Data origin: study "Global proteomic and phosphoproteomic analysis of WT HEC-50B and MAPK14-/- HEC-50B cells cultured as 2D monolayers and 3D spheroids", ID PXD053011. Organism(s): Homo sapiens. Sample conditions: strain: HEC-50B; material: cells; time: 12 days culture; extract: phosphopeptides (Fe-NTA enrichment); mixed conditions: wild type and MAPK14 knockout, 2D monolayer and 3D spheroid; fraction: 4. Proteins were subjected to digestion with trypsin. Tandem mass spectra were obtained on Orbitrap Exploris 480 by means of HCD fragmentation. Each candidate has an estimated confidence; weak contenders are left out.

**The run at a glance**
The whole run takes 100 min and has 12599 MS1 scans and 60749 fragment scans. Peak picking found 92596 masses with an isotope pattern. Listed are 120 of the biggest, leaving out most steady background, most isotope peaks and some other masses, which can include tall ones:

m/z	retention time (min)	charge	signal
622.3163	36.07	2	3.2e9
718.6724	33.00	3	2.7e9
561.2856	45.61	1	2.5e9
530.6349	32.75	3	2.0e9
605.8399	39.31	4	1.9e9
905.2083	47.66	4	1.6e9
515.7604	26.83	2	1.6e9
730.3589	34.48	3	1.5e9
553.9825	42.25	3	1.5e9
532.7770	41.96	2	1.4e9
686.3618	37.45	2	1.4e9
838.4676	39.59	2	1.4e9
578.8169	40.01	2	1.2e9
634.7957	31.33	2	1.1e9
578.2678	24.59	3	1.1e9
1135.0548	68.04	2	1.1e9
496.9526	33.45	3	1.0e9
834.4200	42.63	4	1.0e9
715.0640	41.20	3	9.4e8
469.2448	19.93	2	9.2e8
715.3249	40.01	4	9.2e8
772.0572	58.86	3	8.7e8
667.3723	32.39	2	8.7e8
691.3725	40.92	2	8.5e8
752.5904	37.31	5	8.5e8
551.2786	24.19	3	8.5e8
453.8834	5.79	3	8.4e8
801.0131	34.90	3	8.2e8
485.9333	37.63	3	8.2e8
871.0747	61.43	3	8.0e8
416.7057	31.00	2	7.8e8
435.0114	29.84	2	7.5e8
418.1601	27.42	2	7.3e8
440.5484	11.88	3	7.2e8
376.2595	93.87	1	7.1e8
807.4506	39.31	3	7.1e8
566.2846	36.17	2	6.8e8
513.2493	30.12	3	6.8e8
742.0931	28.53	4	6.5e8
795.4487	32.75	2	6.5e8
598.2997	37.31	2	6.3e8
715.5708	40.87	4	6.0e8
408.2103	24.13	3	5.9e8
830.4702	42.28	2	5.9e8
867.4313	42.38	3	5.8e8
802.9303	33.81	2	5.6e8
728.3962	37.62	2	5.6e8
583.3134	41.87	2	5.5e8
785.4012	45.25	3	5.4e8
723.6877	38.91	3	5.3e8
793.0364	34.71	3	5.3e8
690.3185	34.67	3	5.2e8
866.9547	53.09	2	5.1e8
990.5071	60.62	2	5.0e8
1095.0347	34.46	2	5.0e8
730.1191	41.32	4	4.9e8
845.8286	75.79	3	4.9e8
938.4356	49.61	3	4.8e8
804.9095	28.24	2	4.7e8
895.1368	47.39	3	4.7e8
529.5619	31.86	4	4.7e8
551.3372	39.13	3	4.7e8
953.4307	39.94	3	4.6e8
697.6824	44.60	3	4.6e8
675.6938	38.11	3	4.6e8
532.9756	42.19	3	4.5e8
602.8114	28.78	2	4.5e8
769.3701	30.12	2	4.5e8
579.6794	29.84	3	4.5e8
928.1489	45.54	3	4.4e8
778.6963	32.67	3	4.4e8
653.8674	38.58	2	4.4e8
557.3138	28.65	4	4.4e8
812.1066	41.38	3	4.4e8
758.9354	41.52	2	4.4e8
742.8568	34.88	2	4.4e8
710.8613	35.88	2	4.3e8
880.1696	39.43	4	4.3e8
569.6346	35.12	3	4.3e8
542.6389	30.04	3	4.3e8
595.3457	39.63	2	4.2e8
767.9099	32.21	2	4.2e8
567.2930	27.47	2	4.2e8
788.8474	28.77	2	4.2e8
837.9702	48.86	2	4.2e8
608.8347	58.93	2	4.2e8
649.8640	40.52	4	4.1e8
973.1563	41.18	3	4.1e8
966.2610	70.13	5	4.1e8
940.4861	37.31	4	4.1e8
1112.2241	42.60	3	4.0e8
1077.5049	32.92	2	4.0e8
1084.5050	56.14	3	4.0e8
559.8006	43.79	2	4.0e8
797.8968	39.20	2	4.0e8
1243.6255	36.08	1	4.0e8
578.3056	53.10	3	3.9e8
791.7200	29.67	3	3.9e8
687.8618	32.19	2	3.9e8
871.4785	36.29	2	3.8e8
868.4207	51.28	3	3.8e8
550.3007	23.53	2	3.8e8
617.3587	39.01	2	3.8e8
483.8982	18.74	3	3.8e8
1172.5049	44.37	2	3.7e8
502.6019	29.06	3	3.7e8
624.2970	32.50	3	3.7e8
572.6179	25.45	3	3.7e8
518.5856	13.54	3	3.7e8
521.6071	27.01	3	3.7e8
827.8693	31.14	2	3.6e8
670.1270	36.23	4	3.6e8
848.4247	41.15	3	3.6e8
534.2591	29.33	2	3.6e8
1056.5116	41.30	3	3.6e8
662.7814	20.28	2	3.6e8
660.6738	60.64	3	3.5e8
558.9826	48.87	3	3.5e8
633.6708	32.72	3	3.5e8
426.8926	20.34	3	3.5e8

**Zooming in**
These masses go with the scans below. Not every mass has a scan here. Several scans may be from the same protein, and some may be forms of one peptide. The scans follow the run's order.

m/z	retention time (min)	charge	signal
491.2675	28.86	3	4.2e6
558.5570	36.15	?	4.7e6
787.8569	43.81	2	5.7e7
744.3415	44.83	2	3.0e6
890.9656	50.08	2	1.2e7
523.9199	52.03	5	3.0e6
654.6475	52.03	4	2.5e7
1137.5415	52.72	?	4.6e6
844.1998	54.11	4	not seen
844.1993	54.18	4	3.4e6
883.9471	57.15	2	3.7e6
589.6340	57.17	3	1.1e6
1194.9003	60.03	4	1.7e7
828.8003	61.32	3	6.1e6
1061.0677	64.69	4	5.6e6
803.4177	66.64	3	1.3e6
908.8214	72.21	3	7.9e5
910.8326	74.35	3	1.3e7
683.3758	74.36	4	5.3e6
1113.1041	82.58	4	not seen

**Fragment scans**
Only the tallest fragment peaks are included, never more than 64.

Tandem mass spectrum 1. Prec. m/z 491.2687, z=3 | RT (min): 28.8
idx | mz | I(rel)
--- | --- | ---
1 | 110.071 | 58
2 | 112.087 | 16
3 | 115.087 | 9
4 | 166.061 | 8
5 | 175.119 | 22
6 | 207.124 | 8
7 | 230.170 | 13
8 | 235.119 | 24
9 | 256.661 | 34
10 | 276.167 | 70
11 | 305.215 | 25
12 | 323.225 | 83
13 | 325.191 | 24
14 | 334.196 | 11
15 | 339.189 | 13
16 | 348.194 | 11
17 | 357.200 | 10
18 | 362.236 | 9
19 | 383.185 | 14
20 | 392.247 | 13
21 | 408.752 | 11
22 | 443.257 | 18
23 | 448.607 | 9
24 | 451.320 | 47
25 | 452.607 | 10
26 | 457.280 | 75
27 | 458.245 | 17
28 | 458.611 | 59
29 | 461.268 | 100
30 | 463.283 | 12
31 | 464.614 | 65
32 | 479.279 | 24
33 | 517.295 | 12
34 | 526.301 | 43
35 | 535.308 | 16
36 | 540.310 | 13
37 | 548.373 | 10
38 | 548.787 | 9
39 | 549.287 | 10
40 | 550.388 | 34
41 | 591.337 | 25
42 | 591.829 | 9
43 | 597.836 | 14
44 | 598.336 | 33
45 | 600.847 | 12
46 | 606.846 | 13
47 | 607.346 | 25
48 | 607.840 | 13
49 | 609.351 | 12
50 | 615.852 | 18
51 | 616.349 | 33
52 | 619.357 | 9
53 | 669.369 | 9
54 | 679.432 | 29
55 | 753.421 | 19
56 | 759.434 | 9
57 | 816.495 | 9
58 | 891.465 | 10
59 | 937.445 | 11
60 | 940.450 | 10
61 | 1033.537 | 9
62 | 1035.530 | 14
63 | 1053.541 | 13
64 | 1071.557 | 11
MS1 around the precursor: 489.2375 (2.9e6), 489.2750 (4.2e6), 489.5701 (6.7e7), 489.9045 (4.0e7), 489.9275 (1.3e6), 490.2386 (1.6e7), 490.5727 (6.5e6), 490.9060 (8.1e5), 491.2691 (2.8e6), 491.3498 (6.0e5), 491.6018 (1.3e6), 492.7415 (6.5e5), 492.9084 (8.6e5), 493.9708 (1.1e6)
Assignments:
461.268 b2-H3PO4
457.280 y5²⁺
458.611 precursor-H3PO4³⁺
110.071 H immonium
451.320 y1
550.388 y2
679.432 y3
305.215 whole tag
392.247 b1
348.194 b4-H3PO4²⁺
408.752 y4²⁺
816.495 y4
What it could be: {"[TMTpro]-SS[Phospho]PHEVK[TMTpro]": "high, 90%"}
From: Sex comb on midleg-like protein 2 (SCML2, Q9UQR0)

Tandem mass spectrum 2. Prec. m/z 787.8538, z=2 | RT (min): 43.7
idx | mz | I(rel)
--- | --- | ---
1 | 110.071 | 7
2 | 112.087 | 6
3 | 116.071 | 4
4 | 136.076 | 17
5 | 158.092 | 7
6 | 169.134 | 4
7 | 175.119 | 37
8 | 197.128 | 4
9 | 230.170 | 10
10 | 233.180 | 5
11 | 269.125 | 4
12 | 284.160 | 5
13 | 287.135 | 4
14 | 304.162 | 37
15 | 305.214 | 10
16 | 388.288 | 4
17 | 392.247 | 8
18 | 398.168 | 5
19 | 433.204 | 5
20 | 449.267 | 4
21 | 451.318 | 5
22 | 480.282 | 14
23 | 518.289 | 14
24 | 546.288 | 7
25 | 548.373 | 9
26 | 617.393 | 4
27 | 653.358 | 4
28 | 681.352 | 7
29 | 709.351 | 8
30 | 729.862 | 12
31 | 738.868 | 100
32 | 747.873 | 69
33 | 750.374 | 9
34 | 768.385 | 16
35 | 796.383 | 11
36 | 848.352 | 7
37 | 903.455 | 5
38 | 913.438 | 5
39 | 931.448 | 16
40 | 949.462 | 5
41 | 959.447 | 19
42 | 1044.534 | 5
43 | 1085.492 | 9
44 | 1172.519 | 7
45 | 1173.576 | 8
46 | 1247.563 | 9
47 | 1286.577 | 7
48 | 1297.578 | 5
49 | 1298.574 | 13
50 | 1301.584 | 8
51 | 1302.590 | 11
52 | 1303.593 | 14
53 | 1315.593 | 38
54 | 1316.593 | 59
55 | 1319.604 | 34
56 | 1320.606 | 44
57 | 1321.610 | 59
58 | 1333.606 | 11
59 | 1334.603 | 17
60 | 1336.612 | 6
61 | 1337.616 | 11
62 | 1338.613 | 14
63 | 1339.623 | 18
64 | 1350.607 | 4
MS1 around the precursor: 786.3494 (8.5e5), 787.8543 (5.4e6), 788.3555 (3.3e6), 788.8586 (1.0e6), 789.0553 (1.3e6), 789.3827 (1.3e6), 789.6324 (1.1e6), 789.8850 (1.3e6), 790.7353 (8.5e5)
Assignments:
738.868 precursor-H3PO4²⁺
175.119 y1
304.162 y2
959.447 y7
136.076 Y immonium
931.448 b6-H3PO4
768.385 b5-H3PO4
518.289 b3-H3PO4
796.383 y6
305.214 whole tag
1085.492 y9-H3PO4
709.351 y5
392.247 b1
1173.576 b8-H3PO4
546.288 y4
158.092 y1-NH3
681.352 b4-H3PO4
848.352 b5-H2O
112.087 R-NH3 immonium
433.204 y3
1044.534 b7-H3PO4
287.135 y2-NH3
449.267 b2
What it could be: {"[TMTpro]-SGS[Phospho]YSYLEER": "very high, 99%"}
From: Protein phosphatase 1 regulatory subunit 12A (PPP1R12A, O14974)

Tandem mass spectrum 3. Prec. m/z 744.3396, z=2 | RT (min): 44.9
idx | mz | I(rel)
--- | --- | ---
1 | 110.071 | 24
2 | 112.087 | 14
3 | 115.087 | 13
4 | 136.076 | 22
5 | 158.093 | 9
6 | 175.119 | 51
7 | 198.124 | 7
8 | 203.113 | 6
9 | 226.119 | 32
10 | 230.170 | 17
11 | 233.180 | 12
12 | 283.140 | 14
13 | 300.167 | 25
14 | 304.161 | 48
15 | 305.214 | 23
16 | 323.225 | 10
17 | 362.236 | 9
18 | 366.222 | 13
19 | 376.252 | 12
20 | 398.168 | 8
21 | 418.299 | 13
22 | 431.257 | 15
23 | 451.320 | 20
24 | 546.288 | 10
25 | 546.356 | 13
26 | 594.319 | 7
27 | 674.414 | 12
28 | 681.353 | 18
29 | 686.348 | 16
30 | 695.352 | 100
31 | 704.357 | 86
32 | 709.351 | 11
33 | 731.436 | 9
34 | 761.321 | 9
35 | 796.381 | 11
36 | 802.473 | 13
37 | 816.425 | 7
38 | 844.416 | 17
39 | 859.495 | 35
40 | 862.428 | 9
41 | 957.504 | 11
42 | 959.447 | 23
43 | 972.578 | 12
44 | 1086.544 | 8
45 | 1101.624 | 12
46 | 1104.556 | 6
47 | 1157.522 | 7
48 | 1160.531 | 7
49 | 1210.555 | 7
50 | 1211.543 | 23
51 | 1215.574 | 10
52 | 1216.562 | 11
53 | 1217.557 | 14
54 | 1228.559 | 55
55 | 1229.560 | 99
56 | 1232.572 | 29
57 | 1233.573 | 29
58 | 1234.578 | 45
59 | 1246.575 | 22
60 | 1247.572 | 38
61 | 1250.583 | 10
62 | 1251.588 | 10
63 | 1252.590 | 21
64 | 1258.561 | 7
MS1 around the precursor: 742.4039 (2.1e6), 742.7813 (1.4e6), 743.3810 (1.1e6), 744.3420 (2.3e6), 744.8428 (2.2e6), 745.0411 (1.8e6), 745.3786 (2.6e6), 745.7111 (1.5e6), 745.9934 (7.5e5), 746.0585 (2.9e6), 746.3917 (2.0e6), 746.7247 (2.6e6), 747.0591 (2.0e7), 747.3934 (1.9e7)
Relative to scan 2, this peptide measures about 87.03 Da lighter. The peaks in common include that scan's y1, y2, y4, y5, y6 and y7. Shifted by that mass: that scan's b2 to 362.236 (b1 here).
Assignments:
695.352 precursor-H3PO4²⁺
175.119 y1
304.161 y2
959.447 y7
305.214 whole tag
136.076 Y immonium
681.353 b4-H3PO4
844.416 b5-H3PO4
431.257 b2-H3PO4
112.087 R-NH3 immonium
709.351 y5
796.381 y6
957.504 b6-H3PO4
1215.574 b8-H3PO4
546.288 y4
362.236 b1
158.093 y1-NH3
761.321 b4-H2O
1086.544 b7-H3PO4
594.319 b3-H3PO4
What it could be: {"[TMTpro]-GS[Phospho]YSYLEER": "very high, 99%"}
From: Protein phosphatase 1 regulatory subunit 12A (PPP1R12A, O14974)

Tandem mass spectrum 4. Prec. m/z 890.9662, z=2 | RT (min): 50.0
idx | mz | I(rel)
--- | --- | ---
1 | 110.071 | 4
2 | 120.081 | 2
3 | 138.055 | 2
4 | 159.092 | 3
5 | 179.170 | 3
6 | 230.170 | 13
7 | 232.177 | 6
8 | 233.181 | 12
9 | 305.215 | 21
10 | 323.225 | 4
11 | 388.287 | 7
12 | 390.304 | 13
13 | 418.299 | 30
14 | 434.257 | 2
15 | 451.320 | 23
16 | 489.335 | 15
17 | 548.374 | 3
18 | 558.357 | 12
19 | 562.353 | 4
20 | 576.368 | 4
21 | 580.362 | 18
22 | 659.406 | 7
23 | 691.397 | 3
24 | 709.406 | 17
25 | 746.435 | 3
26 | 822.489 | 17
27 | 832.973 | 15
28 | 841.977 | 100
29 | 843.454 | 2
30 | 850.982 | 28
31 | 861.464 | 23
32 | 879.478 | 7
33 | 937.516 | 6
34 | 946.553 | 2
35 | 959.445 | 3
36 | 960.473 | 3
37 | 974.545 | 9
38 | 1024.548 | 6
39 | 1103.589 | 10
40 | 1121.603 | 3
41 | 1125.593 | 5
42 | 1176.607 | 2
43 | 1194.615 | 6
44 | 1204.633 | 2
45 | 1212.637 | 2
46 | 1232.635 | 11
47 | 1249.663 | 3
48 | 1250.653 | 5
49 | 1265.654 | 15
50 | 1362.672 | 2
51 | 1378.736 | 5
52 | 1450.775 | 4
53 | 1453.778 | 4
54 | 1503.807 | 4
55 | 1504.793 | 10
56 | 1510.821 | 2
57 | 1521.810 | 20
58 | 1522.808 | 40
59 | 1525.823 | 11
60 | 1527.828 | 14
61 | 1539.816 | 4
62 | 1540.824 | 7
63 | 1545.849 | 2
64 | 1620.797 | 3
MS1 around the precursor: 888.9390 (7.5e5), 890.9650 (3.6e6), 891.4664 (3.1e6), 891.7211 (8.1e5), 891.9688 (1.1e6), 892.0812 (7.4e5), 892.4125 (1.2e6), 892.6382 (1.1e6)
Assignments:
841.977 precursor-H3PO4²⁺
418.299 b1
451.320 y1
861.464 b6-H3PO4
305.215 whole tag
580.362 y2
822.489 y4
709.406 y3
489.335 b2
1265.654 y9-H3PO4
390.304 a1
558.357 b3-H3PO4
1232.635 b9-H3PO4
1103.589 b8-H3PO4
974.545 b7-H3PO4
659.406 b4-H3PO4
1194.615 y8-H3PO4
937.516 y5
1024.548 y6
1125.593 y7
562.353 y2-H2O
746.435 b5-H3PO4
691.397 y3-H2O
959.445 b6
What it could be: {"[TMTpro]-LAS[Phospho]TSDIEEK[TMTpro]": "moderate, 75%", "[TMTpro]-LAST[Phospho]SDIEEK[TMTpro]": "very low, 20%"}
Localization is not certain.
From: Protein phosphatase 1 regulatory subunit 12A (PPP1R12A, O14974)

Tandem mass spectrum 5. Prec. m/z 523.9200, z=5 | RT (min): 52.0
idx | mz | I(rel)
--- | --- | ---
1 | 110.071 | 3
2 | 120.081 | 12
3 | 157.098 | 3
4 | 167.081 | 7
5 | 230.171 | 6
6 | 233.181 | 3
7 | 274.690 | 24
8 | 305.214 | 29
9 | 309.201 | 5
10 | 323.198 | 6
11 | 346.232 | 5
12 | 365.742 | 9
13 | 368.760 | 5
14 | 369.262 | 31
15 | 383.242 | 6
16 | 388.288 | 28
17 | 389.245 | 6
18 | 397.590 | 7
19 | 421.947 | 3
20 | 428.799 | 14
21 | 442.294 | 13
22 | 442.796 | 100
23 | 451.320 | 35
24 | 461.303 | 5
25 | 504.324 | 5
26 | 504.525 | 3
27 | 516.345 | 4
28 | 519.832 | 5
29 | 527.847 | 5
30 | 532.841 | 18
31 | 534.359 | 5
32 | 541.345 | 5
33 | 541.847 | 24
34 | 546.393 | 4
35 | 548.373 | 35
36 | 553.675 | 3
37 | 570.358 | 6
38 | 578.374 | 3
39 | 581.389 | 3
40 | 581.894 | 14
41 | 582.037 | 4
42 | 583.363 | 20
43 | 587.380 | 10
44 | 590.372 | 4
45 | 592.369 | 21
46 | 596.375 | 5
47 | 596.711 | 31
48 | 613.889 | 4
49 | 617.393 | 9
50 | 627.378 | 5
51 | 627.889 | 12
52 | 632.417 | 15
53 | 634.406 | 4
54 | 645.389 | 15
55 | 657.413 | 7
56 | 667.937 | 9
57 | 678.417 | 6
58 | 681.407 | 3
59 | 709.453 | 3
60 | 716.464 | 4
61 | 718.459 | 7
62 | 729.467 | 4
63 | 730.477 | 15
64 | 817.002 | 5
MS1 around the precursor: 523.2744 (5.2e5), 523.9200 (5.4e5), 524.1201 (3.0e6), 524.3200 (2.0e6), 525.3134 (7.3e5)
Assignments:
442.796 b2²⁺
451.320 y1
548.373 y2
596.711 b8³⁺
369.262 b1²⁺
305.214 whole tag
541.847 b4²⁺
274.690 y2²⁺
592.369 b5²⁺
583.363 b5-H2O²⁺
532.841 b4-H2O²⁺
632.417 y6-H3PO4²⁺
730.477 y4-H3PO4
581.894 y5-H3PO4²⁺
627.889 b6²⁺
120.081 F immonium
365.742 y4-H3PO4²⁺
617.393 y3-H3PO4
667.937 y7-H3PO4²⁺
718.459 y8-H3PO4²⁺
678.417 b7²⁺
534.359 int(TK[TMTpro])
504.324 precursor-H3PO4⁵⁺
309.201 y3-H3PO4²⁺
516.345 int(TK[TMTpro]-H2O)
634.406 b9³⁺
546.393 int(K[TMTpro]I)
681.407 y6²⁺
504.525 precursor-H3PO4⁵⁺ 13C
What it could be: {"[TMTpro]-K[TMTpro]FPTTATK[TMTpro]IS[Phospho]PK[TMTpro]": "very high, 99%"}
From: Protein phosphatase 1 regulatory subunit 12A (PPP1R12A, O14974)

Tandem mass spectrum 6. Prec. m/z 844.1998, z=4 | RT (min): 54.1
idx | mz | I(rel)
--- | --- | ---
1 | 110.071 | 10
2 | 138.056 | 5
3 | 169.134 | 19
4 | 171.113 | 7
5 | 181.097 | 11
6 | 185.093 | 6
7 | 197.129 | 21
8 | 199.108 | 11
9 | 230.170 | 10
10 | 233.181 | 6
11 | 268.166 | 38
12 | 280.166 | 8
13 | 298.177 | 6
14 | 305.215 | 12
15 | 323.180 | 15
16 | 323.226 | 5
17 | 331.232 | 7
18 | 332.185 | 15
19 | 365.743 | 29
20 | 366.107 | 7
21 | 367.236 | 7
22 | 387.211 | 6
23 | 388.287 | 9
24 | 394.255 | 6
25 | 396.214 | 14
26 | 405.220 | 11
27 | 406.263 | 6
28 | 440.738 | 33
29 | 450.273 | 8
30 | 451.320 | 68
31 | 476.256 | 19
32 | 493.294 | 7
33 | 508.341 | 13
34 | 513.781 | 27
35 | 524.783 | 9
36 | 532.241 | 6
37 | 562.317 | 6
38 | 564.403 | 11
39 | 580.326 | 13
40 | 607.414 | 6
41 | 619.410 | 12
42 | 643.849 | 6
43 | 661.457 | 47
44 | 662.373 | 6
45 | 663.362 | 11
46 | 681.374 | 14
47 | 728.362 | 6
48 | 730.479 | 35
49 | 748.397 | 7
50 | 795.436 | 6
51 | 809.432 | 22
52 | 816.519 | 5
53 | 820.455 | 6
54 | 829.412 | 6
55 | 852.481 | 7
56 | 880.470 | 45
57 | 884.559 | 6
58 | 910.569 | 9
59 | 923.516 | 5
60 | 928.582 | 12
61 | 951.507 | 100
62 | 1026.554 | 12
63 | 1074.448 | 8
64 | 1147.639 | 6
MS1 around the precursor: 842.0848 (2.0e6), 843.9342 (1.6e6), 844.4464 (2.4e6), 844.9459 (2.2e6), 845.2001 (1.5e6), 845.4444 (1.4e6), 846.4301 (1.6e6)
Assignments:
951.507 b7
451.320 y1
661.457 y3
880.470 b6
268.166 int(APV)
730.479 y4-H3PO4
365.743 y4-H3PO4²⁺
513.781 y6²⁺
809.432 b5
197.129 int(PV)
169.134 int(PV-CO)
681.374 b4
580.326 b3
305.215 whole tag
928.582 y6-H3PO4
1026.554 y6
199.108 int(TP)
564.403 y2
181.097 int(TP-H2O)
663.362 b4-H2O
280.166 int(PTV-H2O)
331.232 y3²⁺
366.107 int(PTS[Phospho])
171.113 int(VA)
493.294 b2
367.236 int(PVAV)
298.177 int(PTV)
562.317 b3-H2O
406.263 b1
923.516 a7
What it could be: {"[TMTpro]-TSSTQAAPVAVTTPTVSSGQATPTS[Phospho]PIK[TMTpro]": "high, 90%"}
From: Protein phosphatase 1 regulatory subunit 12A (PPP1R12A, O14974)

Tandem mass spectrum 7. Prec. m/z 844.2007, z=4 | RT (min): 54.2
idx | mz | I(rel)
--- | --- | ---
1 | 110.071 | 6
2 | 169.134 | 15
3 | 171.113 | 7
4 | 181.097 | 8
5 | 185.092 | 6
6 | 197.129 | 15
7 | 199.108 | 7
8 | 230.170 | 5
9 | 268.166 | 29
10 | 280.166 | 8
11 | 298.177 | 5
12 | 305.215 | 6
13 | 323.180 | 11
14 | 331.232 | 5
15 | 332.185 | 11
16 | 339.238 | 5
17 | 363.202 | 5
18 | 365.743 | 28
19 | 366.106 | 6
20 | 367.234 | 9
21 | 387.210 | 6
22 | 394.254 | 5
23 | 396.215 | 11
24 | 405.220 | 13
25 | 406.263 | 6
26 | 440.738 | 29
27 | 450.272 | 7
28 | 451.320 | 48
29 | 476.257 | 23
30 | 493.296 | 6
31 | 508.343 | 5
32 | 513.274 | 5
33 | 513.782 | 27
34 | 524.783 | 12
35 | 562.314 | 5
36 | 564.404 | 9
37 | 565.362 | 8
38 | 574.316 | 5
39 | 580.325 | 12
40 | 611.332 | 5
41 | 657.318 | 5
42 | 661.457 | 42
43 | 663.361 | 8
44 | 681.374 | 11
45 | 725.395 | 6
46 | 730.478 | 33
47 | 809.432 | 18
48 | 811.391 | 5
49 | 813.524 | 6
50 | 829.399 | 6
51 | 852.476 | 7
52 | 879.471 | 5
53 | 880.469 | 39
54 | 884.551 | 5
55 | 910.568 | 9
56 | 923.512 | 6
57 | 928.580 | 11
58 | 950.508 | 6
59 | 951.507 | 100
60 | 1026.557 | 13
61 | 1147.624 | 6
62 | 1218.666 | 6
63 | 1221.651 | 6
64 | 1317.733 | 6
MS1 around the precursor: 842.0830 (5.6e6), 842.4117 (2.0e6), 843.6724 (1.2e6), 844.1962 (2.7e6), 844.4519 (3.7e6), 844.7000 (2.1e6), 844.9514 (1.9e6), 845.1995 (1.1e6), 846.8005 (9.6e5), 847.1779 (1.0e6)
The same precursor as scan 6 and at about the same time. Recurring here: that scan's b6, b7, y1, y2, y3, y3²⁺, y6 and y6²⁺.
Assignments:
951.507 b7
451.320 y1
661.457 y3
880.469 b6
730.478 y4-H3PO4
268.166 int(APV)
365.743 y4-H3PO4²⁺
513.782 y6²⁺
809.432 b5
169.134 int(PV-CO)
197.129 int(PV)
1026.557 y6
580.325 b3
681.374 b4
928.580 y6-H3PO4
564.404 y2
367.234 int(PVAV)
280.166 int(PTV-H2O)
181.097 int(TP-H2O)
663.361 b4-H2O
199.108 int(TP)
171.113 int(VA)
852.476 a6
366.106 int(PTS[Phospho])
1147.624 b9
406.263 b1
1317.733 b11
1218.666 b10
923.512 a7
493.296 b2
305.215 whole tag
331.232 y3²⁺
562.314 b3-H2O
298.177 int(PTV)
What it could be: {"[TMTpro]-TSSTQAAPVAVTTPTVSSGQATPTS[Phospho]PIK[TMTpro]": "very high, 99%"}
From: Protein phosphatase 1 regulatory subunit 12A (PPP1R12A, O14974)

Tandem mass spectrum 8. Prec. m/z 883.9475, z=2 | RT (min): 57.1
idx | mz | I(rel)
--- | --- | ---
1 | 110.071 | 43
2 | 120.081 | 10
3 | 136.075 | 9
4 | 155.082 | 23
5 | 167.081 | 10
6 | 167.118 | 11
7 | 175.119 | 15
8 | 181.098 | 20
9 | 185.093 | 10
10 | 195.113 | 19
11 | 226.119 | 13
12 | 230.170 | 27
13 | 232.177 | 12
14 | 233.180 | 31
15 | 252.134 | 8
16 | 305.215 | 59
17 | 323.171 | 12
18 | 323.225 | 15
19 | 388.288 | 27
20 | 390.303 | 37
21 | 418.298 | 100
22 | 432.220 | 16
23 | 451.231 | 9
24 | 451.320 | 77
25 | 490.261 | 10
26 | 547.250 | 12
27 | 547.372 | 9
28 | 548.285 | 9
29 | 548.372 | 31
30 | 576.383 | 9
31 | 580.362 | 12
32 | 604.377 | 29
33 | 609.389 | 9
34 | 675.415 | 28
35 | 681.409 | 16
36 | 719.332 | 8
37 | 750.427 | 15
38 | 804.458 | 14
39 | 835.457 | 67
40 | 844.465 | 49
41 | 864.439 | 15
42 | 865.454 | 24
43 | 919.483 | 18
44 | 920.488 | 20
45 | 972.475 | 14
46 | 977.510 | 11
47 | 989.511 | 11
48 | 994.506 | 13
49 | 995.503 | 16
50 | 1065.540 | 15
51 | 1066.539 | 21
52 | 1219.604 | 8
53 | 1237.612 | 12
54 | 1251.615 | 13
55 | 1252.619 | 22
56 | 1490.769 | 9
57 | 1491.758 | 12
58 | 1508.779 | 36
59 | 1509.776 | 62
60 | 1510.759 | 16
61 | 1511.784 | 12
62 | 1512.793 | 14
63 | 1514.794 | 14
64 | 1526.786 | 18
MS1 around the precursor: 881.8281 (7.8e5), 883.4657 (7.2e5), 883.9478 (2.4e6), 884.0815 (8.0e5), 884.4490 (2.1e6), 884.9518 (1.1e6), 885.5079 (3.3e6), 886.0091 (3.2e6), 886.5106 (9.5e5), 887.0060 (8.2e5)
Assignments:
418.298 b1
451.320 y1
305.215 whole tag
390.303 a1
604.377 b2
675.415 b3
865.454 y5-H3PO4
920.488 b5 13C
919.483 b5
681.409 y3
1065.540 y7-H3PO4
750.427 y4-H3PO4
804.458 b4
994.506 y6-H3PO4
1251.615 y8-H3PO4
580.362 y2
576.383 a2
What it could be: {"[TMTpro]-LWAEDS[Phospho]TEK[TMTpro]": "very high, 98%"}
From: Protein phosphatase 1 regulatory subunit 12A (PPP1R12A, O14974)

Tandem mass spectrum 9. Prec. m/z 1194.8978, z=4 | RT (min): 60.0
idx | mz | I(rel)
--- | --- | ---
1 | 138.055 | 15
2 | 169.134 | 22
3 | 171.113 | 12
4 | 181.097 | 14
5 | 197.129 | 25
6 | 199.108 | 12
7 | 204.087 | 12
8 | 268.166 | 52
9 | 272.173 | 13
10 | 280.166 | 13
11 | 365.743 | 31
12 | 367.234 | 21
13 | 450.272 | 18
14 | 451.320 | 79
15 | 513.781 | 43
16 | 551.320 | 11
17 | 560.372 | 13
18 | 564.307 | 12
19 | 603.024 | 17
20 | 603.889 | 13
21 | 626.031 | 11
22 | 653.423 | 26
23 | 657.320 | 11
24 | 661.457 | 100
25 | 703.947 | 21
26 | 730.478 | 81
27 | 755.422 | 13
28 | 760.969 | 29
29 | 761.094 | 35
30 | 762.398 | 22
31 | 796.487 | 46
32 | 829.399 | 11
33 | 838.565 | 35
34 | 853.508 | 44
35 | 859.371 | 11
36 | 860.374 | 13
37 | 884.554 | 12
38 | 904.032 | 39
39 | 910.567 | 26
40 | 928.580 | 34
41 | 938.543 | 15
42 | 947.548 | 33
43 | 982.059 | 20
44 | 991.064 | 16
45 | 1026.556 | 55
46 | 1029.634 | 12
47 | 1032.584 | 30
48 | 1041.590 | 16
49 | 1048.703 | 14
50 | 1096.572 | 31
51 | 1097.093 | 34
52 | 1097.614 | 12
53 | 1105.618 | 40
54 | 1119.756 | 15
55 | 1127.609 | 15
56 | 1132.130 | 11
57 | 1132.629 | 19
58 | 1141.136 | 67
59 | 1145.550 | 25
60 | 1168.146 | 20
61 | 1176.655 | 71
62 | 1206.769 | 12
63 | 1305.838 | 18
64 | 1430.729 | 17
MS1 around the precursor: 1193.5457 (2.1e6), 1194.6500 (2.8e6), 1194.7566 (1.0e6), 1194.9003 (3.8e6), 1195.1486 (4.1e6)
Assignments:
661.457 y3
730.478 y4-H3PO4
451.320 y1
1176.655 b18²⁺
1141.136 b17²⁺
1026.556 y6
268.166 int(APV)
796.487 b10²⁺
853.508 b11²⁺
513.781 y6²⁺
1105.618 b16²⁺
904.032 b12²⁺
838.565 b2
928.580 y6-H3PO4
947.548 b13²⁺
365.743 y4-H3PO4²⁺
1032.584 b15-H2O²⁺
760.969 b9²⁺
653.423 b7²⁺
197.129 int(PV)
169.134 int(PV-CO)
703.947 b8²⁺
367.234 int(PVAV)
982.059 b14-H2O²⁺
1168.146 b18-NH3²⁺
1132.629 b17-NH3²⁺
1305.838 b7
991.064 b14²⁺
1041.590 b15²⁺
938.543 b13-H2O²⁺
1127.609 y7
181.097 int(TP-H2O)
1048.703 b4
603.889 b6²⁺
560.372 b5²⁺
199.108 int(TP)
564.307 y7²⁺
171.113 int(VA)
1206.769 b6
1029.634 y7-H3PO4
1132.130 b17-H2O²⁺
What it could be: {"[TMTpro]-TK[TMTpro]PLASVTNANTSSTQAAPVAVTTPTVSSGQATPTS[Phospho]PIK[TMTpro] as its M+2 isotope": "high, 95%", "[TMTpro]-TK[TMTpro]PLASVTNANTSSTQAAPVAVTTPTVSSGQ[Deamidated]ATPTS[Phospho]PIK[TMTpro] as its M+1 isotope": "very low, 5%"}
The 1 Da shift has two readings: isotope or deamidation.
From: Protein phosphatase 1 regulatory subunit 12A (PPP1R12A, O14974)

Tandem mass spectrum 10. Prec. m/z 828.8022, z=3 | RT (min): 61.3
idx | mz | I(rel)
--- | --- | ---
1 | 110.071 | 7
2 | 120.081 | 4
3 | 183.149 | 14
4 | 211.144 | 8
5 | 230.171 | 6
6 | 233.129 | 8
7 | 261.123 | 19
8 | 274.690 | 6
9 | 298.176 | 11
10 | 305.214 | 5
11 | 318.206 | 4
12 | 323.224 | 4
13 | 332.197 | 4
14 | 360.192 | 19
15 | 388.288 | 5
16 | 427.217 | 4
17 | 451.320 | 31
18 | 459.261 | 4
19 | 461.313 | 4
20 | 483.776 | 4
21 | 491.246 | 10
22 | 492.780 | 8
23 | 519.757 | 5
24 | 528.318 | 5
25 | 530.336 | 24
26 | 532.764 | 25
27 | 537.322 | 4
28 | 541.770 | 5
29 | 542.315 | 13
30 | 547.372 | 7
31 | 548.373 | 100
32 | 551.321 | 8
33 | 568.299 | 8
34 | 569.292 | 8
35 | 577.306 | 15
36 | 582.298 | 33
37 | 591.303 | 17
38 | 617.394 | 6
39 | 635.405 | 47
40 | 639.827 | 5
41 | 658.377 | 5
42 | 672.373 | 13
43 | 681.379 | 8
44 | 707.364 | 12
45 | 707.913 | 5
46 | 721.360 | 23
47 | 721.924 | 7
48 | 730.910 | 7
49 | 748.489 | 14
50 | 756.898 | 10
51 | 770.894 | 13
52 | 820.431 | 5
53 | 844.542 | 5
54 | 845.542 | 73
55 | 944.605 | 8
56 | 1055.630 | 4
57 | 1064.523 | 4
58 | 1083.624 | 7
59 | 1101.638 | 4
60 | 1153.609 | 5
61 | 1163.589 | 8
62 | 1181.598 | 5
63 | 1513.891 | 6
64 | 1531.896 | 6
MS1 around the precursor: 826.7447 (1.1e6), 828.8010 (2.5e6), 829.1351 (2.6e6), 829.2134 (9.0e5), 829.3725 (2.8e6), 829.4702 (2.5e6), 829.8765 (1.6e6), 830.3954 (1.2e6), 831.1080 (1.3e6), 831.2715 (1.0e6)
Assignments:
548.373 y2
845.542 y5
635.405 y3
582.298 b7-H2O²⁺
451.320 y1
532.764 b6-H2O²⁺
530.336 b2-H3PO4
721.360 b9²⁺
360.192 int(VPY)
261.123 int(PY)
591.303 b7²⁺
183.149 int(PL-CO)
748.489 y4
672.373 b9-H3PO4²⁺
542.315 b7-H3PO4²⁺
770.894 b10²⁺
298.176 int(TVP)
491.246 b5²⁺
211.144 int(PL)
233.129 int(PY-CO)
944.605 y6
492.780 b6-H3PO4²⁺
1163.589 b7-H2O
1083.624 b7-H3PO4
274.690 y2²⁺
617.394 y3-H2O
305.214 whole tag
1153.609 a7
1181.598 b7
820.431 b11²⁺
639.827 b8²⁺
541.770 b6²⁺
1064.523 b6-H2O
318.206 y3²⁺
459.261 int(VPYV)
461.313 b1
427.217 b4²⁺
What it could be: {"[TMTpro]-RS[Phospho]PQQTVPYVVPLSPK[TMTpro]": "very high, 99%"}
From: Sex comb on midleg-like protein 2 (SCML2, Q9UQR0)

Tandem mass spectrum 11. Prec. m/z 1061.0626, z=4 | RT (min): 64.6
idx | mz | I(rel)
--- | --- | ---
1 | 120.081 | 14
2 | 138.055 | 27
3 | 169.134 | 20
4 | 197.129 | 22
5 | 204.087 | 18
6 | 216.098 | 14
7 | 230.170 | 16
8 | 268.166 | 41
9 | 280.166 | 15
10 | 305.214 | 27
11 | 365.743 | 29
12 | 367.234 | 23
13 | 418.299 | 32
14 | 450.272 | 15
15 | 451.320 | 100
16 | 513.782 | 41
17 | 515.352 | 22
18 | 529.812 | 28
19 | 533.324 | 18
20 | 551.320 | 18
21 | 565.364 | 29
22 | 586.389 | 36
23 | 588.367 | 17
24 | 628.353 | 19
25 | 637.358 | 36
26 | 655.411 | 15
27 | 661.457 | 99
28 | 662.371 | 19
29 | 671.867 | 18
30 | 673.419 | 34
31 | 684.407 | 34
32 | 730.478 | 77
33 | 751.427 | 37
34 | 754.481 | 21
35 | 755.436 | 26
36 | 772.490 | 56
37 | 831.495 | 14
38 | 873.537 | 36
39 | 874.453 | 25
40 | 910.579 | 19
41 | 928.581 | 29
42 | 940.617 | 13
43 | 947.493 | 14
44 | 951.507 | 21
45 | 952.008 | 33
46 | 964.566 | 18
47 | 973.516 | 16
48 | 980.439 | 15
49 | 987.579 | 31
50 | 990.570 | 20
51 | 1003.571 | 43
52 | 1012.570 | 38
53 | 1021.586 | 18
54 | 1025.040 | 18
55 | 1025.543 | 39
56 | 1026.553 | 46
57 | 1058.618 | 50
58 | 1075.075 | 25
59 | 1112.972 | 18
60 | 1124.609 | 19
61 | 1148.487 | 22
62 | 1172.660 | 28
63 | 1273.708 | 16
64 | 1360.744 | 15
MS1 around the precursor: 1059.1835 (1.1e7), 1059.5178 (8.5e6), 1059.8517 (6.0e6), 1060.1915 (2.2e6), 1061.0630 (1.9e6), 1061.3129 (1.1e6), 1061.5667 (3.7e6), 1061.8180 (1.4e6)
Relative to scan 7, the neutral mass is about 867.45 Da heavier. The peaks in common include scan 7's y1, y3, y6 and y6²⁺. Moved by the same mass: scan 7's b1 to 1273.708 (b10 here), b2 to 1360.744 (b11 here).
Assignments:
451.320 y1
661.457 y3
730.478 y4-H3PO4
772.490 b5
1058.618 b8
1026.553 y6
268.166 int(APV)
513.782 y6²⁺
873.537 b6
586.389 b3
673.419 b4
987.579 b7
365.743 y4-H3PO4²⁺
928.581 y6-H3PO4
1172.660 b9
305.214 whole tag
367.234 int(PVAV)
197.129 int(PV)
515.352 b2
754.481 b5-H2O
169.134 int(PV-CO)
1273.708 b10
655.411 b4-H2O
1360.744 b11
216.098 int(TN)
What it could be: {"[TMTpro]-PLASVTNANTSSTQAAPVAVTTPTVSSGQATPTS[Phospho]PIK[TMTpro]": "high, 85%"}
From: Protein phosphatase 1 regulatory subunit 12A (PPP1R12A, O14974)

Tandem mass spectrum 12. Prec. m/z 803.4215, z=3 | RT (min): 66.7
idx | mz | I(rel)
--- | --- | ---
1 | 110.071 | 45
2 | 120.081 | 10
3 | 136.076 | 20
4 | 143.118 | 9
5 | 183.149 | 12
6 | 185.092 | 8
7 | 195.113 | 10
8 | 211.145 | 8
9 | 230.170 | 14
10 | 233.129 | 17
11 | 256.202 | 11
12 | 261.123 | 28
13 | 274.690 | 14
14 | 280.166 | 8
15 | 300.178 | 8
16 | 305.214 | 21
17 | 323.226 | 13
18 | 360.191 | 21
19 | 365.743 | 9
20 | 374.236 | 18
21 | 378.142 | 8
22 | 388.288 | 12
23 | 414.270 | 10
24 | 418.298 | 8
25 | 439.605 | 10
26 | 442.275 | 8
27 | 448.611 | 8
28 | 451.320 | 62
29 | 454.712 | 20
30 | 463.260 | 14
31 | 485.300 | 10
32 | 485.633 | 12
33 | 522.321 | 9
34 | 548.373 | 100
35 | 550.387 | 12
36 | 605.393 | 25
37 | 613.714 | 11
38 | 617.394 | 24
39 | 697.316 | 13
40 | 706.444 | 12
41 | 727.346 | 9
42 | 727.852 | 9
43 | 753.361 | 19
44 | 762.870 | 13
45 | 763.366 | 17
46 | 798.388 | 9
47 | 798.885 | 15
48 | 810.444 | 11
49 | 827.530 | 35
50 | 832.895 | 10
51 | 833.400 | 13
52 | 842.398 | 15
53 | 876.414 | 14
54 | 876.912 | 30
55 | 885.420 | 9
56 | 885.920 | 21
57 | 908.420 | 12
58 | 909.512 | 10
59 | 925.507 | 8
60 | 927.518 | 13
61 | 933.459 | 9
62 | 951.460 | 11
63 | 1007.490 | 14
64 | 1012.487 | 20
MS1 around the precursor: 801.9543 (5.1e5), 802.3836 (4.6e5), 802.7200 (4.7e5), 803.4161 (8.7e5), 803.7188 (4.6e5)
Relative to scan 10, the neutral mass is about 76.14 Da lighter. The peaks in common include that scan's y1, y2 and y2²⁺.
Assignments:
548.373 y2
451.320 y1
827.530 y5-H3PO4
617.394 y3-H3PO4
360.191 int(VPY)
305.214 whole tag
136.076 Y immonium
1007.490 b6-H2O
463.260 y5²⁺
274.690 y2²⁺
927.518 b6-H3PO4
908.420 b5-H2O
810.444 y4-H2O
414.270 y5-H3PO4²⁺
365.743 y4-H3PO4²⁺
378.142 int(PLS[Phospho])
925.507 y5
What it could be: {"[TMTpro]-S[Phospho]PQQTVPYVVPLS[Phospho]PK[TMTpro]": "very high, 99%"}
From: Sex comb on midleg-like protein 2 (SCML2, Q9UQR0)

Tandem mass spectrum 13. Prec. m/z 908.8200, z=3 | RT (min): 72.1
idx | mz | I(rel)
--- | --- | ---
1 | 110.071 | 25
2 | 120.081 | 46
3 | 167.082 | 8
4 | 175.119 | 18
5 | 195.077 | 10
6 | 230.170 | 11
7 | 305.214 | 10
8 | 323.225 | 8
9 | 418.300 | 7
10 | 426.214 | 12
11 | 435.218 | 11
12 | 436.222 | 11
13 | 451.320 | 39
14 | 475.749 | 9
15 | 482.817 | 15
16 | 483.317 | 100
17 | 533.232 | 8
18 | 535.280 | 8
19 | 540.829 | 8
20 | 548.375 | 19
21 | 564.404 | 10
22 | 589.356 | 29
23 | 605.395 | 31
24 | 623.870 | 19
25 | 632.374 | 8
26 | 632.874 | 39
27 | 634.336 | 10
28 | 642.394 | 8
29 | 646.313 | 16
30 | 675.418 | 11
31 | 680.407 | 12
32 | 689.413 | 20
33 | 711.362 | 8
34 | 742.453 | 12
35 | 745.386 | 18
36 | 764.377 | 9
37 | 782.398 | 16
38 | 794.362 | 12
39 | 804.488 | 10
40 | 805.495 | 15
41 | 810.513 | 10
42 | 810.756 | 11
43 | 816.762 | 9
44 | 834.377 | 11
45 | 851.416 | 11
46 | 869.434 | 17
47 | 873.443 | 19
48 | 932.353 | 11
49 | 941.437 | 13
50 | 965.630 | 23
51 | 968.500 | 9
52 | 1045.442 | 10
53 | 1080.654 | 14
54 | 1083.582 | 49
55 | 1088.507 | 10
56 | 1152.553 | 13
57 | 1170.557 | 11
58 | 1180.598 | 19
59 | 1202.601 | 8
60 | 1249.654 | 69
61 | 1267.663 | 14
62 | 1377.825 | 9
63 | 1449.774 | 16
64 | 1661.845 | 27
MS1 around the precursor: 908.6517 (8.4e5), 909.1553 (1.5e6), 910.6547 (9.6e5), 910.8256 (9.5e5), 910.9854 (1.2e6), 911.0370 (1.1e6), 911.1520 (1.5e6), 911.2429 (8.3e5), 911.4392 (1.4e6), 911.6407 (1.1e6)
Assignments:
483.317 b3²⁺
1249.654 y11-H3PO4
1083.582 y9
632.874 b6²⁺
589.356 b5²⁺
1661.845 y15-H3PO4
965.630 b3
689.413 b7²⁺
873.443 y7
623.870 b6-H2O²⁺
175.119 y1
745.386 y6
1449.774 y13-H3PO4
646.313 y5
680.407 b7-H2O²⁺
305.214 whole tag
1377.825 b7
533.232 y4
What it could be: {"[TMTpro]-K[TMTpro]LDPDSIPS[Phospho]PIQVIENDR": "high, 85%", "[TMTpro]-K[TMTpro]LDPDS[Phospho]IPSPIQVIENDR": "very low, 10%"}
Localization is not certain.
From: Protein transport protein Sec24D (SEC24D, O94855)

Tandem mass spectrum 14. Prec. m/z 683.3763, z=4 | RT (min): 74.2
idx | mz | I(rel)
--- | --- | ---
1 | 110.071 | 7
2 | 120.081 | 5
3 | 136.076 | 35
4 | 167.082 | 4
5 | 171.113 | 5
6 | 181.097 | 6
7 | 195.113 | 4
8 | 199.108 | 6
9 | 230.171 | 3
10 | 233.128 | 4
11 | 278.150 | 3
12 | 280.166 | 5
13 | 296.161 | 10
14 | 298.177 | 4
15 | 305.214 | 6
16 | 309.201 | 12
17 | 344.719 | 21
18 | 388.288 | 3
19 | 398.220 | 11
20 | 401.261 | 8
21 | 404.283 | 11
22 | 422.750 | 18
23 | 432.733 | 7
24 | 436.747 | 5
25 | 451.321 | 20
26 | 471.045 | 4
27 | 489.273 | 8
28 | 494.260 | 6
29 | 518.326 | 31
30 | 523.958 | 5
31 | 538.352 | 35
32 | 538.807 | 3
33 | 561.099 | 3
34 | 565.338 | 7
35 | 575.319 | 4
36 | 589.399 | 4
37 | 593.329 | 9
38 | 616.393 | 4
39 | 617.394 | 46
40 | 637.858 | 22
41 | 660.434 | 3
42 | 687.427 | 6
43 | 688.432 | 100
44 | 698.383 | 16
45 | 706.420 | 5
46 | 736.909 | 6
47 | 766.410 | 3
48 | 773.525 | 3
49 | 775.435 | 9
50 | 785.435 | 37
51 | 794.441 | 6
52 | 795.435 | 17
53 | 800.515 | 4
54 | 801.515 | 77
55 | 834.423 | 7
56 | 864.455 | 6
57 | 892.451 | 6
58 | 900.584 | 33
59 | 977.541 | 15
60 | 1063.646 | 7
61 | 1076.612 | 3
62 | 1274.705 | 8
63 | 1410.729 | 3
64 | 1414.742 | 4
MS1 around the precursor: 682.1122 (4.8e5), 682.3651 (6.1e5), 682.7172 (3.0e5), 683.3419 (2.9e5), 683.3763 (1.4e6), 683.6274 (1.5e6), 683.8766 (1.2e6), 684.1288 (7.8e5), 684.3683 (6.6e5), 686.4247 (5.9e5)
Assignments:
688.432 b4
801.515 b5
617.394 b3
785.435 y12-H3PO4²⁺
136.076 Y immonium
538.352 y2
900.584 b6
518.326 b2
637.858 y9-H3PO4²⁺
451.321 y1
795.435 y4
698.383 y3
977.541 y6-H3PO4
404.283 b1
398.220 y4²⁺
296.161 int(PPT)
593.329 int(PPTPTV)
1274.705 y9-H3PO4
489.273 y6-H3PO4²⁺
432.733 y5-H3PO4²⁺
1063.646 b7
834.423 y12²⁺
736.909 y11-H3PO4²⁺
181.097 int(PT-H2O)
864.455 y5-H3PO4
305.214 whole tag
199.108 int(PT)
494.260 int(PPTPT)
171.113 int(VA)
280.166 int(PTV-H2O)
195.113 int(PP)
589.399 a3
298.177 int(PTV)
278.150 int(PPT-H2O)
538.807 y7-H3PO4²⁺
660.434 a4
773.525 a5
1076.612 y7-H3PO4
What it could be: {"[TMTpro]-VNVALVYPPTPTVIS[Phospho]PC[Carbamidomethyl]SK[TMTpro]": "very high, 99%"}
From: Malignant fibrous histiocytoma-amplified sequence 1 (MFHAS1, Q9Y4C4)

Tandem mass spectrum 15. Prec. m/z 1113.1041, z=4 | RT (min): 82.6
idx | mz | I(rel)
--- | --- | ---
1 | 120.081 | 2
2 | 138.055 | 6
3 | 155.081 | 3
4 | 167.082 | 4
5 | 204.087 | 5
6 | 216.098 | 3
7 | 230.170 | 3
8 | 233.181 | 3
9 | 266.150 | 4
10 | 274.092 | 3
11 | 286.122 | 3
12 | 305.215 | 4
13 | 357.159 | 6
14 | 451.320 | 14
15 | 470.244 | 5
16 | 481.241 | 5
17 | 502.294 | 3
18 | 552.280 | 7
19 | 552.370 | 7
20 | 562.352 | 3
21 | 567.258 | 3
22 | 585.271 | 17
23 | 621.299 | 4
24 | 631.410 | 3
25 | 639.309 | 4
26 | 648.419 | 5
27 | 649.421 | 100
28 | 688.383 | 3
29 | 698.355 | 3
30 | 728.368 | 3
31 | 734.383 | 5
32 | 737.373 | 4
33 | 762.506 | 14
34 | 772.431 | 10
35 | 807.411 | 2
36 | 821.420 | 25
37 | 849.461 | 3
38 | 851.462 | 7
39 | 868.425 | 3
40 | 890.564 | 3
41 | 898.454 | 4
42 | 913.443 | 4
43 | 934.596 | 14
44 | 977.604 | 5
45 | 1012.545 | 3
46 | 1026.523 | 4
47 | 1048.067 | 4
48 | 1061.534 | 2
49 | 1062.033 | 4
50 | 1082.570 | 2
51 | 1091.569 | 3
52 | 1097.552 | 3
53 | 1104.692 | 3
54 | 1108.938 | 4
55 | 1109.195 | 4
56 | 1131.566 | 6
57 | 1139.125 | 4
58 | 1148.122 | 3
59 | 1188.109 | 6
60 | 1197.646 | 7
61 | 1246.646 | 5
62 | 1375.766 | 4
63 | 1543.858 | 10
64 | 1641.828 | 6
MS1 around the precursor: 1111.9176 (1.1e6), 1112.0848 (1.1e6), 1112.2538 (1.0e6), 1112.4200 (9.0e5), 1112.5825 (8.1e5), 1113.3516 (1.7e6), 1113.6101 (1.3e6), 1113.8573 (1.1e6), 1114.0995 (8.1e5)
Assignments:
649.421 y3
821.420 b10²⁺
585.271 int(PGMALD)
934.596 b4-H3PO4
762.506 y4
451.320 y1
772.431 b10-H3PO4²⁺
1543.858 b10-H3PO4
1197.646 b20-H3PO4²⁺
552.370 y2
357.159 int(PGMA)
1131.566 b18-H2O²⁺
1641.828 b10
1188.109 b19-H2O²⁺
977.604 y6
1246.646 b20²⁺
481.241 int(PGPTGA)
470.244 int(PGMAL)
898.454 b12²⁺
266.150 int(PAP)
1375.766 b8-H3PO4
1048.067 b17-H3PO4²⁺
737.373 b8²⁺
305.215 whole tag
1062.033 b16²⁺ 13C
286.122 int(PGM)
1091.569 b18-H3PO4²⁺
155.081 int(PG)
890.564 y5
1012.545 b16-H3PO4²⁺
1148.122 b19-H3PO4²⁺
728.368 b8-H2O²⁺
631.410 y3-H2O
502.294 b3-H3PO4
688.383 b8-H3PO4²⁺
216.098 int(SQ)
849.461 b12-H3PO4²⁺
1061.534 b16²⁺
What it could be: {"[TMTpro]-AGS[Phospho]K[TMTpro]PPSC[Carbamidomethyl]PAPGPTGAASIVPSVPGMALDLSQIPTK[TMTpro]": "moderate, 80%", "[TMTpro]-AGSK[TMTpro]PPS[Phospho]C[Carbamidomethyl]PAPGPTGAASIVPSVPGMALDLSQIPTK[TMTpro]": "very low, 10%"}
Localization is not certain.
From: 2'-5'-oligoadenylate synthase 3 (OAS3, Q9Y6K5)

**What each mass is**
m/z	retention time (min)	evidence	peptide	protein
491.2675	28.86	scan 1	[TMTpro]-SS[Phospho]PHEVK[TMTpro]	SCML2
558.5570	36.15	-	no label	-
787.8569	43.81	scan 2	[TMTpro]-SGS[Phospho]YSYLEER	PPP1R12A
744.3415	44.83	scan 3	[TMTpro]-GS[Phospho]YSYLEER	PPP1R12A
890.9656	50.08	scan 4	[TMTpro]-LAS[Phospho]TSDIEEK[TMTpro] (site uncertain)	PPP1R12A
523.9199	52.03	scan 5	[TMTpro]-K[TMTpro]FPTTATK[TMTpro]IS[Phospho]PK[TMTpro]	PPP1R12A
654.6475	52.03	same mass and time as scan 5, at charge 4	[TMTpro]-K[TMTpro]FPTTATK[TMTpro]IS[Phospho]PK[TMTpro]	PPP1R12A
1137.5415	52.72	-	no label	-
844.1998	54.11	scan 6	[TMTpro]-TSSTQAAPVAVTTPTVSSGQATPTS[Phospho]PIK[TMTpro]	PPP1R12A
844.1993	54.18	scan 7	[TMTpro]-TSSTQAAPVAVTTPTVSSGQATPTS[Phospho]PIK[TMTpro]	PPP1R12A
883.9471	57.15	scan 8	[TMTpro]-LWAEDS[Phospho]TEK[TMTpro]	PPP1R12A
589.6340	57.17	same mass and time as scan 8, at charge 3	[TMTpro]-LWAEDS[Phospho]TEK[TMTpro]	PPP1R12A
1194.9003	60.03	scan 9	[TMTpro]-TK[TMTpro]PLASVTNANTSSTQAAPVAVTTPTVSSGQATPTS[Phospho]PIK[TMTpro] as its M+2 isotope	PPP1R12A
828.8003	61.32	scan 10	[TMTpro]-RS[Phospho]PQQTVPYVVPLSPK[TMTpro]	SCML2
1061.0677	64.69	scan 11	[TMTpro]-PLASVTNANTSSTQAAPVAVTTPTVSSGQATPTS[Phospho]PIK[TMTpro]	PPP1R12A
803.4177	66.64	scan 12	[TMTpro]-S[Phospho]PQQTVPYVVPLS[Phospho]PK[TMTpro]	SCML2
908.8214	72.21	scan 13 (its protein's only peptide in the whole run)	[TMTpro]-K[TMTpro]LDPDSIPS[Phospho]PIQVIENDR (site uncertain)	SEC24D (rests on one peptide)
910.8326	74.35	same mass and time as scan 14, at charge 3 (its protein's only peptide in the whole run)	[TMTpro]-VNVALVYPPTPTVIS[Phospho]PC[Carbamidomethyl]SK[TMTpro]	MFHAS1 (rests on one peptide)
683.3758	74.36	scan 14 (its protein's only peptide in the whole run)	[TMTpro]-VNVALVYPPTPTVIS[Phospho]PC[Carbamidomethyl]SK[TMTpro]	MFHAS1 (rests on one peptide)
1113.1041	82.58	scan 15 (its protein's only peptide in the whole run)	[TMTpro]-AGS[Phospho]K[TMTpro]PPSC[Carbamidomethyl]PAPGPTGAASIVPSVPGMALDLSQIPTK[TMTpro] (site uncertain)	OAS3 (rests on one peptide)

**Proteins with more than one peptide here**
- Scans 1, 10 and 12: 3 peptides of Sex comb on midleg-like protein 2 (SCML2, Q9UQR0). These scans cover residues 498-513 and 593-599 of its 700 residues.
- Scans 2, 3, 4, 5, 6, 7, 8, 9 and 11: 8 peptides of Protein phosphatase 1 regulatory subunit 12A (PPP1R12A, O14974). These scans cover residues 374-424, 505-514, 613-621 and 908-917 of its 1030 residues.